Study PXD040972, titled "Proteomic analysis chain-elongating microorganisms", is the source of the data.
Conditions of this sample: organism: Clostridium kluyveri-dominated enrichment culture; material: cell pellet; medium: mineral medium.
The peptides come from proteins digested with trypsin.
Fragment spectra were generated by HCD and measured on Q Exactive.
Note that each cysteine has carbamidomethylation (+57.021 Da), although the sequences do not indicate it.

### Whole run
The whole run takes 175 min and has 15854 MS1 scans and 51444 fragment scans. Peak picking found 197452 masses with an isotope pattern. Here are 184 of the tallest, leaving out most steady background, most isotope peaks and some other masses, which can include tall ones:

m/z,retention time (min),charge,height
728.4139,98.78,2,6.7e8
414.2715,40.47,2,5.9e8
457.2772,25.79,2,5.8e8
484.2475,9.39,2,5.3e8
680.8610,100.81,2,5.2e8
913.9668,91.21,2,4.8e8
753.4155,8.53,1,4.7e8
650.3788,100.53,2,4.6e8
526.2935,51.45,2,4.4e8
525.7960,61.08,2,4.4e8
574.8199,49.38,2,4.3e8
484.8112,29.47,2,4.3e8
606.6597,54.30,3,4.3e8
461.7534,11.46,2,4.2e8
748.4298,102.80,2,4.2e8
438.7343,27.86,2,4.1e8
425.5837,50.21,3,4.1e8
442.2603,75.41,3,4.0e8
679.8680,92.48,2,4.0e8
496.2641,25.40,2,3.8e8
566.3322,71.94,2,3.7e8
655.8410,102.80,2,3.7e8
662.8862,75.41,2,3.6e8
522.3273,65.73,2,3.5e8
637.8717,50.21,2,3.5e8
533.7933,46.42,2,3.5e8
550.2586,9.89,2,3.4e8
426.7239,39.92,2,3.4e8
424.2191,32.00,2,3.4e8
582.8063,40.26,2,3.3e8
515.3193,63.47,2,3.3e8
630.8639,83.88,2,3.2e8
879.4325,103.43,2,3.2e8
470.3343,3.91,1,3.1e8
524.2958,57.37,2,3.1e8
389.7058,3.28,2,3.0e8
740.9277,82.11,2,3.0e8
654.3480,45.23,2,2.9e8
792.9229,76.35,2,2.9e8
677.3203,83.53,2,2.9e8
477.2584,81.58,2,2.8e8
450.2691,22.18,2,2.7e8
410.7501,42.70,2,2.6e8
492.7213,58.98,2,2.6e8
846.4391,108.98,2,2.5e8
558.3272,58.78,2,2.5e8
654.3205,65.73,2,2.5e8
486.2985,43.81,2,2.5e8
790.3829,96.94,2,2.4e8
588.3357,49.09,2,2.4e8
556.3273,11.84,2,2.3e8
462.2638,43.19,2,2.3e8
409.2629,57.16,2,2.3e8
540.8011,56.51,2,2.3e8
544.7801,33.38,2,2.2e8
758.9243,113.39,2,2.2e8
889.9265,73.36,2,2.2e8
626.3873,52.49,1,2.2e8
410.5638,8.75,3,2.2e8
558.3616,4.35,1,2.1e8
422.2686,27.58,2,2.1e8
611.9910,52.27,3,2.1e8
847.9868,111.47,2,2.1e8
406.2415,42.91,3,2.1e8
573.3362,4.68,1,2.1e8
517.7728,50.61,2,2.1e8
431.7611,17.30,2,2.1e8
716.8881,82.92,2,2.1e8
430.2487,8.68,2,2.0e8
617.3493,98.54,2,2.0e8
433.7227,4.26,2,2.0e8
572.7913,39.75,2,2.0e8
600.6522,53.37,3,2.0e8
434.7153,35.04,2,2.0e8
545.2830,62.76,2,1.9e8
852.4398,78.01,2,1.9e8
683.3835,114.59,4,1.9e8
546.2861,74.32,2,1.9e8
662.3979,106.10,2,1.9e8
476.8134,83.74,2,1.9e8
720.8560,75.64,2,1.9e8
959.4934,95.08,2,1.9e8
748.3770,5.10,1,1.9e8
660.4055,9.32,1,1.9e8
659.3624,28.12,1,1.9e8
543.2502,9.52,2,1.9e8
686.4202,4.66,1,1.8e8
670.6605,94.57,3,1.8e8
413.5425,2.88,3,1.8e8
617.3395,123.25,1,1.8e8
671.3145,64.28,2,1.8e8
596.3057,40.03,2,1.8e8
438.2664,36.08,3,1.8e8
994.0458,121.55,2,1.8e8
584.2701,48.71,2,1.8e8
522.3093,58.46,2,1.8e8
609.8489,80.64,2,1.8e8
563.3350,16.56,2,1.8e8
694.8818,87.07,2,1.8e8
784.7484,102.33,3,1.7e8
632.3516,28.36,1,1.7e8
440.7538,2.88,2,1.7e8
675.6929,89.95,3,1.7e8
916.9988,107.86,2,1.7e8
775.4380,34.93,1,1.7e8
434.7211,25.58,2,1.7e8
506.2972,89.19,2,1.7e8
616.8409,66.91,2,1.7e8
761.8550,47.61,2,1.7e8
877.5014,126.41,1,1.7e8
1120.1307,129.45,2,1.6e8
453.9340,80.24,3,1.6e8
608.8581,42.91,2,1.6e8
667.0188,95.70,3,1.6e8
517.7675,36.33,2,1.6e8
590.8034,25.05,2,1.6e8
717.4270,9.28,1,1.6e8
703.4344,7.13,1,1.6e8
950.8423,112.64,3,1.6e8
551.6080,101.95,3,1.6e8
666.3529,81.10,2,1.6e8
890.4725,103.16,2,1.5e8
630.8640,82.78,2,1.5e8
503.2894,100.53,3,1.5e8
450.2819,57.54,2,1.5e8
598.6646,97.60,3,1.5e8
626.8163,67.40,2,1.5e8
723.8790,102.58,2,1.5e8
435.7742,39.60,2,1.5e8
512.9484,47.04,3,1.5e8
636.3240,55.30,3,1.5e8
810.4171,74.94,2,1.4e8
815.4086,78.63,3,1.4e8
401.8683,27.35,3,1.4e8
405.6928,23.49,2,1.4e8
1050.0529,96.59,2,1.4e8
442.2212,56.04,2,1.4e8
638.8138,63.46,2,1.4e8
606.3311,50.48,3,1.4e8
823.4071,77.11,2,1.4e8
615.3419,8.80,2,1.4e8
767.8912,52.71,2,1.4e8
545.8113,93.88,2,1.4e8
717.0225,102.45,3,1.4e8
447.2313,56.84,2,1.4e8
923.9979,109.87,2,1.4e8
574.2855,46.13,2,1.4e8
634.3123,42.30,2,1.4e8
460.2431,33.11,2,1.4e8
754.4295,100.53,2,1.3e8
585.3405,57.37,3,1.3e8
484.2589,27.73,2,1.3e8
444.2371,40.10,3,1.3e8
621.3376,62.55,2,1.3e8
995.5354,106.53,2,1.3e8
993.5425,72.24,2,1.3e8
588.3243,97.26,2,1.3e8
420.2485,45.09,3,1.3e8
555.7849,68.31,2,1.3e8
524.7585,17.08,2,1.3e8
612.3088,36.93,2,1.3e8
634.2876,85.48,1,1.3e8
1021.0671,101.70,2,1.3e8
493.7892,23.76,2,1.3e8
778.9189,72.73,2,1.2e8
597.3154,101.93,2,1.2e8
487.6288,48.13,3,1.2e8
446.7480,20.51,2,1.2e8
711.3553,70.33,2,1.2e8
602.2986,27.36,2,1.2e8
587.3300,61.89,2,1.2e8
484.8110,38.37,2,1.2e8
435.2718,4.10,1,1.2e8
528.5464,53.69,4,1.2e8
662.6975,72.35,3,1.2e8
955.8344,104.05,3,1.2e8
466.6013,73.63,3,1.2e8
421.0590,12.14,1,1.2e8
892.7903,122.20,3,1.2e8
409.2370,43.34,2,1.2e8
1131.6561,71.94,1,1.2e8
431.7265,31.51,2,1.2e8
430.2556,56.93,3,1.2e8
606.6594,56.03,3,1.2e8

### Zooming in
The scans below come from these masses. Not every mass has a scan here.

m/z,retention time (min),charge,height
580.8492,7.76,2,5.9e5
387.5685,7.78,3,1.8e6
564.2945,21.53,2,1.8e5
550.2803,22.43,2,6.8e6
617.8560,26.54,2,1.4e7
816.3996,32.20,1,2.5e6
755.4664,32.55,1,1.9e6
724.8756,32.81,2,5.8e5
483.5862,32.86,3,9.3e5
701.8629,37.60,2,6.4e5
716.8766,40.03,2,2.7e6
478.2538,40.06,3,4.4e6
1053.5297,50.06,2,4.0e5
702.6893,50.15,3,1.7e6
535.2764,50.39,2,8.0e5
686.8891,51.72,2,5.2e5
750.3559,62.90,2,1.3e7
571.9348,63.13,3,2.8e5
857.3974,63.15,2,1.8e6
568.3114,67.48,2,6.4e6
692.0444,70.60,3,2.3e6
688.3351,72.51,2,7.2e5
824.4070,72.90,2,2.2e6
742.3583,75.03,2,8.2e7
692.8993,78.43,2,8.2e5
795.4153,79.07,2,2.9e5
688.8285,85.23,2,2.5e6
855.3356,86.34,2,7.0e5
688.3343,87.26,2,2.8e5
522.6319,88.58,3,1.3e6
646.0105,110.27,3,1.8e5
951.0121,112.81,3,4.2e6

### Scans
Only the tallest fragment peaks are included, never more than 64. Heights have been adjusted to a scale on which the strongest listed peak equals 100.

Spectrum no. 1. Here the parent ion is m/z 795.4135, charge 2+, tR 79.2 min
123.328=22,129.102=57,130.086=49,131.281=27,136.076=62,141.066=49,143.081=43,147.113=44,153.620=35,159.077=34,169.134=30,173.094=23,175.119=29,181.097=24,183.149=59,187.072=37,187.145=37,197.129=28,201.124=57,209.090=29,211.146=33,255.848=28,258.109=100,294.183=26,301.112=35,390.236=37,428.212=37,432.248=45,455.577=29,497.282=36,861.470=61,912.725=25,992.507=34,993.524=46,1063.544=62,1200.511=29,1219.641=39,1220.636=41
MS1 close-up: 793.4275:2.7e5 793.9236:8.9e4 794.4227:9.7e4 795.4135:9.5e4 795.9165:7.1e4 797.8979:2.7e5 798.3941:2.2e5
Interpreted peaks:
* 129.10 = y1-H2O
* 130.09 = y1-NH3
* 143.08 = b2
* 147.11 = y1
* 201.12 = y2-NH3
* 258.11 = b3
* 428.21 = b5
* 432.25 = y4
* 861.47 = y9
* 992.51 = y10
* 1063.54 = y11
* 1219.64 = y13
* 1220.64 = y13 iso1
What it could be:
1. AADIGVAMGITGTDVAK	0.99

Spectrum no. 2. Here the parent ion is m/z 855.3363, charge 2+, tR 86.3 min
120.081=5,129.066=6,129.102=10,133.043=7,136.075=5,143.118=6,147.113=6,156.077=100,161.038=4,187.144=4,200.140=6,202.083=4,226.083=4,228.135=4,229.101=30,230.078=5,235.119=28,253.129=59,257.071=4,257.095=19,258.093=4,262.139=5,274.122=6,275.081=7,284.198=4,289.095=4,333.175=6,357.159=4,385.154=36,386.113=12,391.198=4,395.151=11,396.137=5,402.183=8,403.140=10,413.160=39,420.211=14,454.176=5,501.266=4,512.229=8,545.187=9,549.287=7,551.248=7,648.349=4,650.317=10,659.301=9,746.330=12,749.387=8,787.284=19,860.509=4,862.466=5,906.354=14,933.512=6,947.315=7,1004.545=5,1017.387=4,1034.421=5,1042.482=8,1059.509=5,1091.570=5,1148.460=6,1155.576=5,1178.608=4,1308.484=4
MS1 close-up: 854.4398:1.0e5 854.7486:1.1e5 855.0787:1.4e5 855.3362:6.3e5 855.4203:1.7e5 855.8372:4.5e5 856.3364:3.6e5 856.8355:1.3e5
Interpreted peaks:
* 120.08 = imm(F)
* 133.04 = a1
* 156.08 = y1
* 235.12 = y2-H2O
* 253.13 = y2
* 258.09 = int(CP)
* 274.12 = b2
* 275.08 = int(CN)
* 289.10 = int(QC)
* 357.16 = int(VCP)
* 385.15 = b3-NH3
* 395.15 = y3-H2O
* 402.18 = b3
* 403.14 = int(QCN)
* 413.16 = y3
* 512.23 = y4
* 545.19 = b4-NH3
* 659.30 = y5
* 746.33 = y6
* 787.28 = b6-NH3
* 906.35 = y7
* 947.32 = b7-NH3
* 1017.39 = y8-NH3
* 1034.42 = y8
* 1148.46 = y9
* 1308.48 = y10
What it could be:
1. CIQCNQCSFVCPH	0.99

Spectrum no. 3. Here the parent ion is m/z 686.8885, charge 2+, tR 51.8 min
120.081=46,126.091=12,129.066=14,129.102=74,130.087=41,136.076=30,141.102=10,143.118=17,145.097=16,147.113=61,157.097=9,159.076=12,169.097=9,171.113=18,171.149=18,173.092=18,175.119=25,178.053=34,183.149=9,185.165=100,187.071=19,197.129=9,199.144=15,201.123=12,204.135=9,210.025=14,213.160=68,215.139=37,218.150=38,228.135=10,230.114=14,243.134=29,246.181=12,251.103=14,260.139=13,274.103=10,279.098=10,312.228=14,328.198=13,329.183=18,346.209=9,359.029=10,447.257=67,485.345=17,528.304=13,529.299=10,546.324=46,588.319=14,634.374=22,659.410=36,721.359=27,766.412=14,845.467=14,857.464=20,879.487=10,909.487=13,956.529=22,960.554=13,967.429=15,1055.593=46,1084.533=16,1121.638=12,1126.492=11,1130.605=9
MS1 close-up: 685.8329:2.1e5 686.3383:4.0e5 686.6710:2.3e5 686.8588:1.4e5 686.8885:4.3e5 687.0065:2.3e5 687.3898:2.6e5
Interpreted peaks: none made
What it could be: unknown

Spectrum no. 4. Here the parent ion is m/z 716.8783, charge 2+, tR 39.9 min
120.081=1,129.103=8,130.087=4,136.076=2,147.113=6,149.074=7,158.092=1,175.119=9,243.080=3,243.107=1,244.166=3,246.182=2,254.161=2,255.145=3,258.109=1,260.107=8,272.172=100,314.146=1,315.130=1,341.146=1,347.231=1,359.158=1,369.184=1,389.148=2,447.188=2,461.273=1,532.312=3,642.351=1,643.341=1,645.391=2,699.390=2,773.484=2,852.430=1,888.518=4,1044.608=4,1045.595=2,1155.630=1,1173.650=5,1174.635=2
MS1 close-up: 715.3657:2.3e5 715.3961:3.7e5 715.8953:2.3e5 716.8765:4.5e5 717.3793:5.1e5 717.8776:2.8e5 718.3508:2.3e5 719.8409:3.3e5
Interpreted peaks:
* 129.10 = y1-H2O
* 130.09 = y1-NH3
* 147.11 = y1
* 243.08 = b2-NH3
* 246.18 = y2
* 260.11 = b2
* 315.13 = int(QEG)
* 347.23 = y3
* 389.15 = b3
* 461.27 = y4
* 532.31 = y5
* 642.35 = y12-H2O^2
* 645.39 = y6
* 773.48 = y7
* 888.52 = y8
* 1044.61 = y10
* 1155.63 = y11-H2O
* 1173.65 = y11
What it could be:
1. MQEGVDKLANTVK	0.99

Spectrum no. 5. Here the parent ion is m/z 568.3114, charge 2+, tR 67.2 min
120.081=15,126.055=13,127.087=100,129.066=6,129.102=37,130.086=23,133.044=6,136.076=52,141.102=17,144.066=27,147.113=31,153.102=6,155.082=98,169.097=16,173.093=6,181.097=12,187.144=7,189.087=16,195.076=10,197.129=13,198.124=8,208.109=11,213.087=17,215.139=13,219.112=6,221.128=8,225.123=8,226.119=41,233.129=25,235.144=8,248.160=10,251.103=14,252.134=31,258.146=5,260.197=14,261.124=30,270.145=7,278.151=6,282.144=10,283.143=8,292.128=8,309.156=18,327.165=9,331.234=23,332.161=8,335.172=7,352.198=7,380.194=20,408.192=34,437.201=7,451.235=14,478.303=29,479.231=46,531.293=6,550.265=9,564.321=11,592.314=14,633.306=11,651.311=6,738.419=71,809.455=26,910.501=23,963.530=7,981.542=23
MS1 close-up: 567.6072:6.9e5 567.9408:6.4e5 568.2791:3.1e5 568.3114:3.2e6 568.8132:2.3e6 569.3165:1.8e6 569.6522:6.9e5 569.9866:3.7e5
Interpreted peaks:
* 120.08 = imm(F)
* 127.09 = a2
* 129.10 = y1-H2O
* 130.09 = y1-NH3
* 136.08 = imm(Y)
* 141.10 = int(PA-CO)
* 147.11 = y1
* 155.08 = b2
* 169.10 = int(PA)
* 173.09 = int(AT)
* 198.12 = a3
* 208.11 = b3-H2O
* 219.11 = int(FA)
* 226.12 = b3
* 233.13 = int(PY-CO)
* 252.13 = int(PAT-H2O)
* 260.20 = y2
* 261.12 = int(PY)
* 270.15 = int(PAT)
* 309.16 = b4-H2O
* 327.17 = b4
* 331.23 = y3
* 332.16 = int(APY)
* 380.19 = b5-H2O
* 408.19 = int(PYF)
* 478.30 = y4
* 479.23 = int(APYF)
* 531.29 = y10-NH3^2
* 592.31 = int(PYFAL)
* 738.42 = y6
* 809.46 = y7
* 910.50 = y8
* 963.53 = y9-H2O
* 981.54 = y9
What it could be:
1. GPATAPYFALK	0.99

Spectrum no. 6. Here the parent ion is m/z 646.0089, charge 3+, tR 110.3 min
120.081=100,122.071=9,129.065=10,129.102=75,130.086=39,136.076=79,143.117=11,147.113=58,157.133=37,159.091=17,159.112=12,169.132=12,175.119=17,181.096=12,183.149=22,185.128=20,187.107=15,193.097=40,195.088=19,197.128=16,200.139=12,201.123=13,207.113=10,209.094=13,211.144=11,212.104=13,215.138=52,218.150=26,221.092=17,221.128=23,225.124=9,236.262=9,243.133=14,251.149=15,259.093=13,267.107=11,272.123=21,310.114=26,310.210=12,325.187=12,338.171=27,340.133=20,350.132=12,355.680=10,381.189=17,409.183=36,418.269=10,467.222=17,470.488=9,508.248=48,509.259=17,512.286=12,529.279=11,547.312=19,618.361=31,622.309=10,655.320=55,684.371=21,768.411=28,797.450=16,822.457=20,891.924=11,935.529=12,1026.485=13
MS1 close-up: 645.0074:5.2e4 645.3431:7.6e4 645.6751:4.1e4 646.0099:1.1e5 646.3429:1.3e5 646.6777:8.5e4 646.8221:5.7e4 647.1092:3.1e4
Interpreted peaks: none made
What it could be: no peptide assigned

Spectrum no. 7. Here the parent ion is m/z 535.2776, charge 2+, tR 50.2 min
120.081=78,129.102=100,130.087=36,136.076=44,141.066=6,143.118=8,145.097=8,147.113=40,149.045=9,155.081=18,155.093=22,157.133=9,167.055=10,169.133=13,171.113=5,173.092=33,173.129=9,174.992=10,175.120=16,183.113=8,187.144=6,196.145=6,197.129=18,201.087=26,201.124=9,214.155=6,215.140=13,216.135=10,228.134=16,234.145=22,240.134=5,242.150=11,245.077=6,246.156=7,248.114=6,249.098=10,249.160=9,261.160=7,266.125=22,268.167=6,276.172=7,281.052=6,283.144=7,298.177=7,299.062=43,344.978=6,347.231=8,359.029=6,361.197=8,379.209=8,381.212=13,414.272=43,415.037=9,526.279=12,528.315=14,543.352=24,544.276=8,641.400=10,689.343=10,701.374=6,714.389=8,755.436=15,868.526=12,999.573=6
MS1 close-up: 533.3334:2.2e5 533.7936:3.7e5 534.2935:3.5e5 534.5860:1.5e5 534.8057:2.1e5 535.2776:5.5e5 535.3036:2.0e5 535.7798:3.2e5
Interpreted peaks:
* 120.08 = imm(F)
* 129.10 = y1-H2O
* 130.09 = y1-NH3
* 136.08 = imm(Y)
* 147.11 = y1
* 216.14 = y2-H2O
* 234.15 = y2
* 248.11 = b2-H2O
* 249.10 = b2-NH3
* 266.13 = b2
* 361.20 = b3-H2O
* 379.21 = b3
* 381.21 = y3
* 526.28 = b4
* 544.28 = y4
* 689.34 = b5
What it could be:
1. HQLFYFSK	0.99

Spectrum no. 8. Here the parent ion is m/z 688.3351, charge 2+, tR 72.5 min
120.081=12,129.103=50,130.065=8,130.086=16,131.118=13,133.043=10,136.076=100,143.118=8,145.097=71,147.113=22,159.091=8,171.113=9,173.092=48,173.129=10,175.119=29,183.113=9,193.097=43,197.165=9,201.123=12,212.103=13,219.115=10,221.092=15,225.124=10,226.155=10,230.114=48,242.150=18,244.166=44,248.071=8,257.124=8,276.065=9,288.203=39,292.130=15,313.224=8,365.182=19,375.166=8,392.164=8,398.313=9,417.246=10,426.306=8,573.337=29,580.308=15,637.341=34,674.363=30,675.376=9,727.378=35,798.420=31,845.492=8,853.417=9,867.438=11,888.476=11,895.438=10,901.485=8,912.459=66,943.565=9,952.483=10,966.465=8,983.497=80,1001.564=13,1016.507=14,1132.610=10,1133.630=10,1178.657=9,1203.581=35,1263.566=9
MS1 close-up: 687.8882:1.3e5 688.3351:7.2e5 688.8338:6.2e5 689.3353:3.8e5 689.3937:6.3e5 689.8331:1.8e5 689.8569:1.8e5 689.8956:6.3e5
Interpreted peaks:
* 120.08 = imm(F)
* 136.08 = imm(Y)
* 145.10 = a2
* 173.09 = b2
* 175.12 = y1
* 193.10 = int(GY-CO)
* 212.10 = b3-H2O
* 219.12 = int(AF)
* 221.09 = int(GY)
* 230.11 = b3
* 257.12 = int(ANA)
* 288.20 = y2
* 292.13 = int(AGY)
* 375.17 = b4-H2O
* 417.25 = y3
* 580.31 = y4
* 727.38 = y5
* 798.42 = y6
* 895.44 = y7-NH3
* 912.46 = y7
* 966.47 = y8-NH3
* 983.50 = y8
* 1203.58 = y10
What it could be:
1. TAGYANAFYEIR	0.99

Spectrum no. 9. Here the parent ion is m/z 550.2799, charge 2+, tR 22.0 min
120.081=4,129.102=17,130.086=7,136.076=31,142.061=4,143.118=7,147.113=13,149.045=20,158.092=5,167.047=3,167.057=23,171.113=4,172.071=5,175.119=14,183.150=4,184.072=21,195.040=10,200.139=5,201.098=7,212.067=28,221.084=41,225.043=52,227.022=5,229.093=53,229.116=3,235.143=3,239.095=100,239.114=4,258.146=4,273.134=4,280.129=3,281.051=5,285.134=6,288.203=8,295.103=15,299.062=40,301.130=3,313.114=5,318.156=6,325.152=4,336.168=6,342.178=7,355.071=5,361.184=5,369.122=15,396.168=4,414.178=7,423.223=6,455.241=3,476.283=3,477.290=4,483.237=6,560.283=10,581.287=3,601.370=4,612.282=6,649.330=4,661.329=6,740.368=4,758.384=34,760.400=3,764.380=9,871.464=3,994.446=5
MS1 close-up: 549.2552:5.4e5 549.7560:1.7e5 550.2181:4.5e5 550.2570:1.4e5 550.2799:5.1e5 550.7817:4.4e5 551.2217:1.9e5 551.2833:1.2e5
Interpreted peaks:
* 120.08 = imm(F)
* 129.10 = y1-H2O
* 130.09 = y1-NH3
* 147.11 = y1
* 201.10 = a2
* 212.07 = b2-NH3
* 229.09 = b2
* 258.15 = y2-H2O
* 318.16 = int(PTH-H2O)
* 325.15 = b3-NH3
* 336.17 = int(PTH)
* 342.18 = b3
* 396.17 = int(HFE-H2O)
* 414.18 = int(HFE)
* 423.22 = y3
* 483.24 = int(PTHF)
* 560.28 = y4
* 612.28 = int(PTHFE)
* 661.33 = y5
* 740.37 = y6-H2O
* 758.38 = y6
* 871.46 = y7
What it could be:
1. NNIPTHFEK	0.99

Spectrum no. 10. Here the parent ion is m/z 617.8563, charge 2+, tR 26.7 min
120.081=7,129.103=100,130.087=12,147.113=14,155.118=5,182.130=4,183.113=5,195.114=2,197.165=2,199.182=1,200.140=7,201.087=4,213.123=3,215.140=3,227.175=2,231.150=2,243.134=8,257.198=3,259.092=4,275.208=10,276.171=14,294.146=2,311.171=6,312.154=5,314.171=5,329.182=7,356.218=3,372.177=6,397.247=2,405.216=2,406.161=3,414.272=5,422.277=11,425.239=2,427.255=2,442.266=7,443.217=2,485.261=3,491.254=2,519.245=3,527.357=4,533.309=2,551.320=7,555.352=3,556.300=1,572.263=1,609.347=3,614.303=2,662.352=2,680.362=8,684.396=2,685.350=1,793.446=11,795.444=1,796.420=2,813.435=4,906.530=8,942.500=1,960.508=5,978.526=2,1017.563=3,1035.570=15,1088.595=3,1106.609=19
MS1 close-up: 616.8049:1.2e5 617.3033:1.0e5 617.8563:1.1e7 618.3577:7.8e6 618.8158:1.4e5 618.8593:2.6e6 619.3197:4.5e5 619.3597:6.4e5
Interpreted peaks:
* 120.08 = imm(F)
* 129.10 = y1-H2O
* 130.09 = y1-NH3
* 147.11 = y1
* 182.13 = b2-H2O
* 183.11 = b2-NH3
* 200.14 = b2
* 311.17 = b3-H2O
* 312.15 = b3-NH3
* 314.17 = int(AEL)
* 329.18 = b3
* 356.22 = int(LEI)
* 372.18 = int(ELE)
* 405.22 = y3-H2O
* 414.27 = a4
* 425.24 = b4-NH3
* 442.27 = b4
* 443.22 = int(AELE)
* 485.26 = int(ELEI)
* 533.31 = y4-H2O
* 551.32 = y4
* 609.35 = parent-NH3^2
* 684.40 = b6
* 793.45 = y6
* 906.53 = y7
* 1017.56 = y8-H2O
* 1035.57 = y8
* 1088.60 = b9
* 1106.61 = y9
What it could be:
1. KAELEIKFEK	0.40
2. KAEELIKFEK	0.35

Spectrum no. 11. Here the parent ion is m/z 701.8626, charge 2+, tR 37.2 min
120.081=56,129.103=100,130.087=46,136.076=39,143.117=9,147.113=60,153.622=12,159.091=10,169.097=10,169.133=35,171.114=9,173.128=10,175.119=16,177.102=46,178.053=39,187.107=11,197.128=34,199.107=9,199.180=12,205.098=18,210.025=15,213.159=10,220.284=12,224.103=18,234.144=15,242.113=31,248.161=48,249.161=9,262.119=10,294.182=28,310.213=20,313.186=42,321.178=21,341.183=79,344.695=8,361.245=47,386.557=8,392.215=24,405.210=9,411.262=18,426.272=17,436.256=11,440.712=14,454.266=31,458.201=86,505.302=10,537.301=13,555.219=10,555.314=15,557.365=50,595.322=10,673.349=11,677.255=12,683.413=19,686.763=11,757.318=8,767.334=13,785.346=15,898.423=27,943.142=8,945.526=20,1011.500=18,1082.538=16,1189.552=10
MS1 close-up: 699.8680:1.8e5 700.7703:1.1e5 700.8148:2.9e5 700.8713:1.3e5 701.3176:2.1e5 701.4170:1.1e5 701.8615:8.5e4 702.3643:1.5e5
Interpreted peaks:
* 129.10 = y1-H2O
* 130.09 = y1-NH3
* 147.11 = y1
* 234.14 = y2
* 321.18 = y3
* 392.22 = y4
* 440.71 = b8-H2O^2
* 458.20 = b4
* 505.30 = y5
* 767.33 = b7-H2O
* 785.35 = b7
* 898.42 = b8
* 945.53 = y9
* 1011.50 = b9
* 1082.54 = b10
What it could be:
1. REGDPETLIASSK	0.99

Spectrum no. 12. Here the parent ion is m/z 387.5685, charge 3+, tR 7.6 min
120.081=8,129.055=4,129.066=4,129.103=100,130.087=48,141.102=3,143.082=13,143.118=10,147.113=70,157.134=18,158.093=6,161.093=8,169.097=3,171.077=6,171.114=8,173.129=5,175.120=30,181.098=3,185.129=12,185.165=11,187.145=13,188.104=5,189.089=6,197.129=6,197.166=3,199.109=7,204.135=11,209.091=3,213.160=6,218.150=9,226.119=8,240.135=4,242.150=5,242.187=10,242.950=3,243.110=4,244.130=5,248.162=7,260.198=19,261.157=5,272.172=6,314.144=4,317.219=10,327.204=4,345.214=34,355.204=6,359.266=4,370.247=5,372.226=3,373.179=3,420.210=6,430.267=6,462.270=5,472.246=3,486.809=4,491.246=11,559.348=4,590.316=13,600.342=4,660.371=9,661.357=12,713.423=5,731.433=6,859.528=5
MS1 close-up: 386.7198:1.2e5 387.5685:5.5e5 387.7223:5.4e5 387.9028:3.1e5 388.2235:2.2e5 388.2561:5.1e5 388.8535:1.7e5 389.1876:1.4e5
Interpreted peaks:
* 129.10 = y1-H2O
* 130.09 = y1-NH3
* 147.11 = y1
* 161.09 = a2
* 171.08 = b2-H2O
* 189.09 = b2
* 242.19 = y2-H2O
* 260.20 = y2
* 359.27 = y3
* 372.23 = int(KN(+0.98)K)
* 430.27 = b4
* 486.81 = y8^2
* 713.42 = y6-H2O
* 731.43 = y6
* 859.53 = y7
What it could be:
1. STLKN(+0.98)KEVIK	0.95

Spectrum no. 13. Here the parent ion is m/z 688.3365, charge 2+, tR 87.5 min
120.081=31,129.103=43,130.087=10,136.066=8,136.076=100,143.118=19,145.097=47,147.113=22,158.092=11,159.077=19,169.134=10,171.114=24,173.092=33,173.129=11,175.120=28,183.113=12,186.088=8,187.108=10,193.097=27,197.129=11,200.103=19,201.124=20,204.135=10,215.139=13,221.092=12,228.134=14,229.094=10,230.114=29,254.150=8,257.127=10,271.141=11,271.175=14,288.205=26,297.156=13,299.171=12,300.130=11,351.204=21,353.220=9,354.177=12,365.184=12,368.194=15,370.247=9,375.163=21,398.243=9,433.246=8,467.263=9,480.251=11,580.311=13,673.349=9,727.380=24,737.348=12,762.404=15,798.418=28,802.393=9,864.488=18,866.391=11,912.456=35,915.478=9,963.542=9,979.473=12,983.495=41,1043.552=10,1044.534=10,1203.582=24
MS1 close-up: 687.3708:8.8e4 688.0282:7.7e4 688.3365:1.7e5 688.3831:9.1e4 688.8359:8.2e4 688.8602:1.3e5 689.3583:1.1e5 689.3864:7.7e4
The same precursor as scan 8, but 15 min later. Shared peaks include that scan's y1, y2, y4, y5, y6, y7, y8 and y10.
Interpreted peaks:
* 120.08 = imm(F)
* 136.08 = imm(Y)
* 145.10 = a2
* 158.09 = y1-NH3
* 173.09 = b2
* 175.12 = y1
* 186.09 = int(AN)
* 193.10 = int(GY-CO)
* 221.09 = int(GY)
* 230.11 = b3
* 257.13 = int(ANA)
* 271.18 = y2-NH3
* 288.21 = y2
* 580.31 = y4
* 727.38 = y5
* 798.42 = y6
* 912.46 = y7
* 983.50 = y8
* 1203.58 = y10
What it could be:
1. TAGYANAFYEIR	0.99

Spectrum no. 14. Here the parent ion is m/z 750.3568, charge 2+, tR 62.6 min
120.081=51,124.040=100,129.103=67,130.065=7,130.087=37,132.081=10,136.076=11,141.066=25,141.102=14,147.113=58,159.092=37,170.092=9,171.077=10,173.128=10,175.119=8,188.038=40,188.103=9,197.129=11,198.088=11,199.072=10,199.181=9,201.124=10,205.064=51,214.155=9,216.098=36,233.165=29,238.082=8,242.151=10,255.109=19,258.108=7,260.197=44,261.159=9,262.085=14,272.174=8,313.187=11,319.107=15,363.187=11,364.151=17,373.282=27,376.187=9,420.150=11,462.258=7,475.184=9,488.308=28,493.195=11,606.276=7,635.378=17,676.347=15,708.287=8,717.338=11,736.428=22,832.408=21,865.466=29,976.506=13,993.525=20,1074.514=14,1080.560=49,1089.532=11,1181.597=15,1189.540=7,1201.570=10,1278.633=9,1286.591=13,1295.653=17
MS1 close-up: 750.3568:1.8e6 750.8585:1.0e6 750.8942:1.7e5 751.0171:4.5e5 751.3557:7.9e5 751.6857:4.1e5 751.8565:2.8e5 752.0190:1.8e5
Interpreted peaks:
* 120.08 = imm(F)
* 129.10 = y1-H2O
* 130.09 = y1-NH3
* 141.07 = b2-CH4SO
* 147.11 = y1
* 188.10 = int(NT-CO)
* 198.09 = int(NT-H2O)
* 205.06 = b2
* 216.10 = int(NT)
* 255.11 = b3-CH4SO
* 258.11 = int(QE)
* 260.20 = y2
* 262.09 = int(M(+15.99)N)
* 319.11 = b3
* 364.15 = int(TFD)
* 373.28 = y3
* 376.19 = int(FDI)
* 420.15 = b4
* 488.31 = y4
* 493.20 = int(ETFD)
* 635.38 = y5
* 736.43 = y6
* 865.47 = y7
* 976.51 = y8-NH3
* 993.53 = y8
* 1080.56 = y9
* 1181.60 = y10
* 1278.63 = y11-NH3
* 1295.65 = y11
What it could be:
1. GM(+15.99)NTSQETFDIIK	0.99

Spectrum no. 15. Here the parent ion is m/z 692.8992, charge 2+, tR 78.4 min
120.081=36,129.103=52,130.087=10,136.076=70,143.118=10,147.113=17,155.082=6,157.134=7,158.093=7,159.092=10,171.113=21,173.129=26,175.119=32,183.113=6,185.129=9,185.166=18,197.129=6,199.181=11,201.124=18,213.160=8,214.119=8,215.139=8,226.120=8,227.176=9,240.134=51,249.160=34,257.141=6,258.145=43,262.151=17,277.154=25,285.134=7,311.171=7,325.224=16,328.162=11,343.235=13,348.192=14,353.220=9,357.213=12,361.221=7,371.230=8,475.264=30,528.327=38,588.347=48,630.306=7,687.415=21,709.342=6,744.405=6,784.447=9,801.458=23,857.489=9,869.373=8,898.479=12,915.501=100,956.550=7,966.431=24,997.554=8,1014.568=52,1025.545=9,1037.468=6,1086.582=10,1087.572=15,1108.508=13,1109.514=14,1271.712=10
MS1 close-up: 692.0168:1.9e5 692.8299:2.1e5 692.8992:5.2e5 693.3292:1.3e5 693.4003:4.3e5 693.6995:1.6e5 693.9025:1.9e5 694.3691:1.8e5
Interpreted peaks:
* 143.12 = a2
* 158.09 = y1-NH3
* 171.11 = b2
* 173.13 = int(SL-CO)
* 175.12 = y1
* 183.11 = int(SL-H2O)
* 185.17 = int(LV-CO)
* 201.12 = int(SL)
* 213.16 = int(LV)
* 214.12 = int(VN)
* 240.13 = b3-H2O
* 258.15 = b3
* 262.15 = y2
* 328.16 = int(VNN)
* 343.24 = a4
* 353.22 = b4-H2O
* 357.21 = int(GSLV)
* 361.22 = y3
* 371.23 = b4
* 475.26 = y4
* 588.35 = y5
* 687.42 = y6
* 801.46 = y7
* 898.48 = y8-NH3
* 915.50 = y8
* 1014.57 = y9
* 1271.71 = y12
What it could be:
1. IGSLVNNVINVSR	0.99

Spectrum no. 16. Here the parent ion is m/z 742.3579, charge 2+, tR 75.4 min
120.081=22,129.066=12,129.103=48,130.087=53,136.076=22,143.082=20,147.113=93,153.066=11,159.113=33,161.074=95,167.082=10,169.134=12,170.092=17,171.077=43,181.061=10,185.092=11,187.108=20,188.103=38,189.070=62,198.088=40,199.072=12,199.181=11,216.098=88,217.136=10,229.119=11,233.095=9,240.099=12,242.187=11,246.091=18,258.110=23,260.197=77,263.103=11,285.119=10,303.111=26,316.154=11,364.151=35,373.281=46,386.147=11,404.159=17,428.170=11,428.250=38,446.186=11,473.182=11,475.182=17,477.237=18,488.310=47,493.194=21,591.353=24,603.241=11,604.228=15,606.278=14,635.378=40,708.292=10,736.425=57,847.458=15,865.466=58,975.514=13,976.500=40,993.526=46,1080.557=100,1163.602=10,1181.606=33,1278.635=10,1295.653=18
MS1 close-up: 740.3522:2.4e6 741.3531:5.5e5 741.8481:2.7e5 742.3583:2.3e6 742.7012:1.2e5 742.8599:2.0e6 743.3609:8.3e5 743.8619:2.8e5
Compared with scan 14, this peptide measures about 16.00 Da lighter. Recurring here: scan 14's y4, y5, y6, y7, y8, y9, y10 and y11. Moved by the same mass: that scan's b2 to 189.07, b3 to 303.11, b4 to 404.16.
Interpreted peaks:
* 120.08 = imm(F)
* 129.10 = y1-H2O
* 130.09 = y1-NH3
* 147.11 = y1
* 161.07 = a2
* 188.10 = int(NT-CO)
* 189.07 = b2
* 198.09 = int(NT-H2O)
* 216.10 = int(NT)
* 229.12 = int(DI)
* 240.10 = int(QE-H2O)
* 242.19 = y2-H2O
* 246.09 = int(MN)
* 258.11 = int(QE)
* 260.20 = y2
* 263.10 = int(FD)
* 303.11 = b3
* 364.15 = int(TFD)
* 373.28 = y3
* 386.15 = b4-H2O
* 404.16 = b4
* 446.19 = int(TSQE)
* 473.18 = b5-H2O
* 477.24 = int(TFDI)
* 488.31 = y4
* 493.19 = int(ETFD)
* 635.38 = y5
* 736.43 = y6
* 847.46 = y7-H2O
* 865.47 = y7
* 975.51 = y8-H2O
* 976.50 = y8-NH3
* 993.53 = y8
* 1080.56 = y9
* 1163.60 = y10-H2O
* 1181.61 = y10
* 1295.65 = y11
What it could be:
1. GMNTSQETFDIIK	0.99

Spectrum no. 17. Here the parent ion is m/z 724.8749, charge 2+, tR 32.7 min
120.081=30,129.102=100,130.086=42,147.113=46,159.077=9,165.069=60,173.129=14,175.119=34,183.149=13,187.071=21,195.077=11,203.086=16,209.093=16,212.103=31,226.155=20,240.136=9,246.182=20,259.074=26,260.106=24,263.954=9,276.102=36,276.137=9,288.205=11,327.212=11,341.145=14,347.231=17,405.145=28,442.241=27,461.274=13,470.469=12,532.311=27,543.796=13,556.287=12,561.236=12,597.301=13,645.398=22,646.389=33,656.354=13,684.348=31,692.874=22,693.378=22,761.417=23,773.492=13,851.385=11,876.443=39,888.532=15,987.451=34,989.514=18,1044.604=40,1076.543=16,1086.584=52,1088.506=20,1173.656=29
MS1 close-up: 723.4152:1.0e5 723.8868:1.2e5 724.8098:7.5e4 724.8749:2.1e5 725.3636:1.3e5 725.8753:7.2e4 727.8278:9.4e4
Against scan 4, the neutral mass is about 15.99 Da heavier. The peaks in common include scan 4's y2, y3, y4, y5, y6, y7, y10 and y11. Shifted by that mass: that scan's b2 to 276.10, b3 to 405.15.
Interpreted peaks:
* 129.10 = y1-H2O
* 130.09 = y1-NH3
* 147.11 = y1
* 212.10 = b2-CH4SO
* 246.18 = y2
* 259.07 = b2-NH3
* 276.10 = b2
* 341.15 = b3-CH4SO
* 347.23 = y3
* 405.15 = b3
* 461.27 = y4
* 532.31 = y5
* 561.24 = b5
* 645.40 = y6
* 692.87 = parent-CH4SO^2
* 693.38 = parent-CH4SO^2 iso1
* 773.49 = y7
* 1044.60 = y10
* 1173.66 = y11
What it could be:
1. M(+15.99)QEGVDKLANTVK	0.99

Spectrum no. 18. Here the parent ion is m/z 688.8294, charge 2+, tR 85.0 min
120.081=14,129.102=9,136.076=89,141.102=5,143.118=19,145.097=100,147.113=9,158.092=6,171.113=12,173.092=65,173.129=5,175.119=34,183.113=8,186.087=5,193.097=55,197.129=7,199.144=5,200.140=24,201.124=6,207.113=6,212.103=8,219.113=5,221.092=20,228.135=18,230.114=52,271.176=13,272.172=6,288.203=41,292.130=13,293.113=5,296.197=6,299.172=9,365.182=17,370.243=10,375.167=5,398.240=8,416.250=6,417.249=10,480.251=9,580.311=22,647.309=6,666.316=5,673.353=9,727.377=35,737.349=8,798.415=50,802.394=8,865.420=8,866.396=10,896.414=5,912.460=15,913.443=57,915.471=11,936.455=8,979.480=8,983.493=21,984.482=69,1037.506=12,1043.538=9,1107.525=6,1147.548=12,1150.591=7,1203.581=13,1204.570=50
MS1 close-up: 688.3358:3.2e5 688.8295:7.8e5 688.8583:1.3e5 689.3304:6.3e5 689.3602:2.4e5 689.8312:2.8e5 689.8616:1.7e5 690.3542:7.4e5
Relative to scan 13, this peptide measures about 0.99 Da heavier. Recurring here: scan 13's b2, b3, y1, y2, y4, y5 and y6. Moved by the same mass: that scan's y7 to 913.44, y8 to 984.48, y10 to 1204.57.
Interpreted peaks:
* 120.08 = imm(F)
* 136.08 = imm(Y)
* 145.10 = a2
* 158.09 = y1-NH3
* 173.09 = b2
* 175.12 = y1
* 193.10 = int(GY-CO)
* 212.10 = b3-H2O
* 219.11 = int(AF)
* 221.09 = int(GY)
* 230.11 = b3
* 271.18 = y2-NH3
* 288.20 = y2
* 292.13 = int(AGY)
* 293.11 = int(YE)
* 375.17 = b4-H2O
* 417.25 = y3
* 580.31 = y4
* 727.38 = y5
* 798.42 = y6
* 896.41 = y7-NH3
* 913.44 = y7
* 984.48 = y8
* 1147.55 = y9
* 1204.57 = y10
What it could be:
1. TAGYAN(+0.98)AFYEIR	0.99

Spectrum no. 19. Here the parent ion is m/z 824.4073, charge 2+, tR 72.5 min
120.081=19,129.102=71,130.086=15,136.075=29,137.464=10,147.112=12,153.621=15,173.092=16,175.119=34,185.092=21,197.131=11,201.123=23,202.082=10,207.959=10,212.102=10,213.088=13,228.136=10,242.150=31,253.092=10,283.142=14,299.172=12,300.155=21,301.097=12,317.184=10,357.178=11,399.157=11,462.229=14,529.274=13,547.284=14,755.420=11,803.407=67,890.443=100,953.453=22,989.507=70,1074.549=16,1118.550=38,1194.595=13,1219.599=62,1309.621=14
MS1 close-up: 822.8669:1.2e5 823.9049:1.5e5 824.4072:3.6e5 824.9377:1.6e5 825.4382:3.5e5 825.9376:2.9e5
Interpreted peaks:
* 175.12 = y1
* 185.09 = int(SP)
* 242.15 = int(IQ)
* 300.16 = b3
* 357.18 = int(DIQ)
* 462.23 = y4
* 803.41 = y7
* 890.44 = y8
* 989.51 = y9
* 1118.55 = y10
* 1219.60 = y11
What it could be:
1. ADIQTEVSPIMGTER at M+1	0.99

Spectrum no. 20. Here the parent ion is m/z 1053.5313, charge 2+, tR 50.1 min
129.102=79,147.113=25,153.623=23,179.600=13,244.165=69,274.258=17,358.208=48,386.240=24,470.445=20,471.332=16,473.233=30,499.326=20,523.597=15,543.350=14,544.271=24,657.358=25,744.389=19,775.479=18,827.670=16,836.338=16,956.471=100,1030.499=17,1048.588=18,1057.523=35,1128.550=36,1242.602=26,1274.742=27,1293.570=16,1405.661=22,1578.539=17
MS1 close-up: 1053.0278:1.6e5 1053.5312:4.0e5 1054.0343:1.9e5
Interpreted peaks:
* 129.10 = y1-H2O
* 147.11 = y1
* 244.17 = y2
* 358.21 = y3
* 386.24 = b4
* 471.33 = a5
* 473.23 = y4
* 499.33 = b5
* 544.27 = y5
* 657.36 = y6
* 956.47 = y9
* 1057.52 = y10
* 1128.55 = y11
* 1242.60 = y12
* 1405.66 = y13
What it could be:
1. LKSGISNYNATPSDIADNPK at M+1	0.98

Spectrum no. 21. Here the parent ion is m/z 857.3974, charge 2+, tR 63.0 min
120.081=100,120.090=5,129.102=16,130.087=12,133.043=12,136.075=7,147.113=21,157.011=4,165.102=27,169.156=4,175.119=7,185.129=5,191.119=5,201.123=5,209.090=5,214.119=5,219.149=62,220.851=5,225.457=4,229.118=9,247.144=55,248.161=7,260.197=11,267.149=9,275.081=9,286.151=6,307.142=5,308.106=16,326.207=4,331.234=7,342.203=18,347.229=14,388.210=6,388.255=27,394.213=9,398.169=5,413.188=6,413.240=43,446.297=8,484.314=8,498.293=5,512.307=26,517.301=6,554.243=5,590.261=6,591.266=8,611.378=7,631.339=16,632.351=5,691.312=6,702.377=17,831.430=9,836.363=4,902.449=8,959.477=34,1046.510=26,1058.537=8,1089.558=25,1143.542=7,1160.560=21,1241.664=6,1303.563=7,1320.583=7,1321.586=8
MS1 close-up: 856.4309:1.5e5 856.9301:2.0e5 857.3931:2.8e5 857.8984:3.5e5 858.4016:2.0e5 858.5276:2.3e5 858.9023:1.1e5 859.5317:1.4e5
Interpreted peaks:
* 120.08 = imm(F)
* 129.10 = y1-H2O
* 130.09 = y1-NH3
* 133.04 = imm(C(cam))
* 147.11 = y1
* 185.13 = int(AI)
* 219.15 = a2
* 247.14 = b2
* 260.20 = y2
* 275.08 = int(CN)
* 308.11 = int(FC)
* 331.23 = y3
* 388.26 = y4
* 394.21 = b3
* 517.30 = y5
* 554.24 = b4
* 631.34 = y6
* 702.38 = y7
* 959.48 = y10
* 1046.51 = y11
* 1160.56 = y12
* 1303.56 = y13-NH3
* 1320.58 = y13
* 1321.59 = y13 iso1
What it could be:
1. VFFCNSGAEANEGAIK	0.99

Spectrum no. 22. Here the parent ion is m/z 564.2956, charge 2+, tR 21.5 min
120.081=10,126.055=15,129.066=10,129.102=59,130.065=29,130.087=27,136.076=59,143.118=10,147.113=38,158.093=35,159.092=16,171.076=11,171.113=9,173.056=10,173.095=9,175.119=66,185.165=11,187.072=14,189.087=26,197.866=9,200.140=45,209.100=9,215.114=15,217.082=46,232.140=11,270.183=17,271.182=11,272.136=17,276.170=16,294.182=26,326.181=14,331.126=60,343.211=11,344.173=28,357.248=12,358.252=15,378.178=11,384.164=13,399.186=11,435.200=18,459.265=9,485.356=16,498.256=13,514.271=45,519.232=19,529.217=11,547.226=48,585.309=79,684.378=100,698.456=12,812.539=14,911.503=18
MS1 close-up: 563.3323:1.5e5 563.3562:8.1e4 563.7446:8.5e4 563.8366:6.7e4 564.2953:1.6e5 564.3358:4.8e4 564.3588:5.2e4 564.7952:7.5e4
Interpreted peaks:
* 158.09 = y1-NH3
* 175.12 = y1
* 189.09 = a2
* 217.08 = b2
* 326.18 = y3-NH3
* 331.13 = b3
* 343.21 = y3
* 514.27 = y5
* 585.31 = y6
* 684.38 = y7
* 911.50 = y9
What it could be:
1. SENIVAGNPAR	0.95

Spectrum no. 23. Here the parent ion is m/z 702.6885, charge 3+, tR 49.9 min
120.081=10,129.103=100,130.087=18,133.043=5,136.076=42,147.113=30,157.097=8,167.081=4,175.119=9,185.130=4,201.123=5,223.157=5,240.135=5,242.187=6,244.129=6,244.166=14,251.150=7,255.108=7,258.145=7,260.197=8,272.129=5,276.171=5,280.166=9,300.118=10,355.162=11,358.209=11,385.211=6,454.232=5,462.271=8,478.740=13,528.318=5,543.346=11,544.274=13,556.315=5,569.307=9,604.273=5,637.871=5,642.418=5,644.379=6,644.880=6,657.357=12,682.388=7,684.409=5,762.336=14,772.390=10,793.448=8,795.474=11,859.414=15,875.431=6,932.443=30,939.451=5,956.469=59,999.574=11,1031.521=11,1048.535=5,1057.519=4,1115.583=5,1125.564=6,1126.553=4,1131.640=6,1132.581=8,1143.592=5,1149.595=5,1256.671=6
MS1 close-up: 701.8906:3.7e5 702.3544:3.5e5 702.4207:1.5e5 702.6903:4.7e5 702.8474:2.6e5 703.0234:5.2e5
Interpreted peaks:
* 129.10 = y1-H2O
* 130.09 = y1-NH3
* 136.08 = imm(Y)
* 147.11 = y1
* 185.13 = int(IA)
* 201.12 = int(IS)
* 240.14 = int(SGI-H2O)
* 242.19 = b2
* 244.17 = y2
* 258.15 = int(SGI)
* 300.12 = int(PSD)
* 358.21 = y3
* 478.74 = y9^2
* 544.27 = y5
* 657.36 = y6
* 682.39 = b7-H2O
* 772.39 = y7
* 859.41 = y8
* 932.44 = y18^2
* 939.45 = y9-NH3
* 956.47 = y9
* 1031.52 = b10-NH3
* 1048.54 = b10
* 1057.52 = y10
* 1149.60 = b11
What it could be:
1. LKSGISNYNATPSDIADNPK at M+1	0.99

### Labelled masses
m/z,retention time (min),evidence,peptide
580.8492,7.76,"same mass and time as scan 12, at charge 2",STLKN(+0.98)KEVIK
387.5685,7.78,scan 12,STLKN(+0.98)KEVIK
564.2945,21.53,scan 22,SENIVAGNPAR
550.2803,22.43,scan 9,NNIPTHFEK
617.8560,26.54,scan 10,KAELEIKFEK (only a guess)
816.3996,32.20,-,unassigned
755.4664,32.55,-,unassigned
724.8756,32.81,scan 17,M(+15.99)QEGVDKLANTVK
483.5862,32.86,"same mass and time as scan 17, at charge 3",M(+15.99)QEGVDKLANTVK
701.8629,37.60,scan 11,REGDPETLIASSK
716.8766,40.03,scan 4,MQEGVDKLANTVK
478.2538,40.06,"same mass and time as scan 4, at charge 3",MQEGVDKLANTVK
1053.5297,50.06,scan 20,LKSGISNYNATPSDIADNPK at M+1
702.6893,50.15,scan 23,LKSGISNYNATPSDIADNPK at M+1
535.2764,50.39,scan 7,HQLFYFSK
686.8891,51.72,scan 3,unassigned
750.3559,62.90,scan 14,GM(+15.99)NTSQETFDIIK
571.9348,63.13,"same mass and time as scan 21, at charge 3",VFFCNSGAEANEGAIK
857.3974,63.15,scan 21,VFFCNSGAEANEGAIK
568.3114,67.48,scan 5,GPATAPYFALK
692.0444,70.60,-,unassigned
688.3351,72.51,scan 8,TAGYANAFYEIR
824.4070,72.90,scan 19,ADIQTEVSPIMGTER at M+1
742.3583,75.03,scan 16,GMNTSQETFDIIK
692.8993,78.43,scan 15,IGSLVNNVINVSR
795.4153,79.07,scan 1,AADIGVAMGITGTDVAK
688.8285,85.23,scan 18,TAGYAN(+0.98)AFYEIR
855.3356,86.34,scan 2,CIQCNQCSFVCPH
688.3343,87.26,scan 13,TAGYANAFYEIR
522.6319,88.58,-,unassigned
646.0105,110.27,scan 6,unassigned
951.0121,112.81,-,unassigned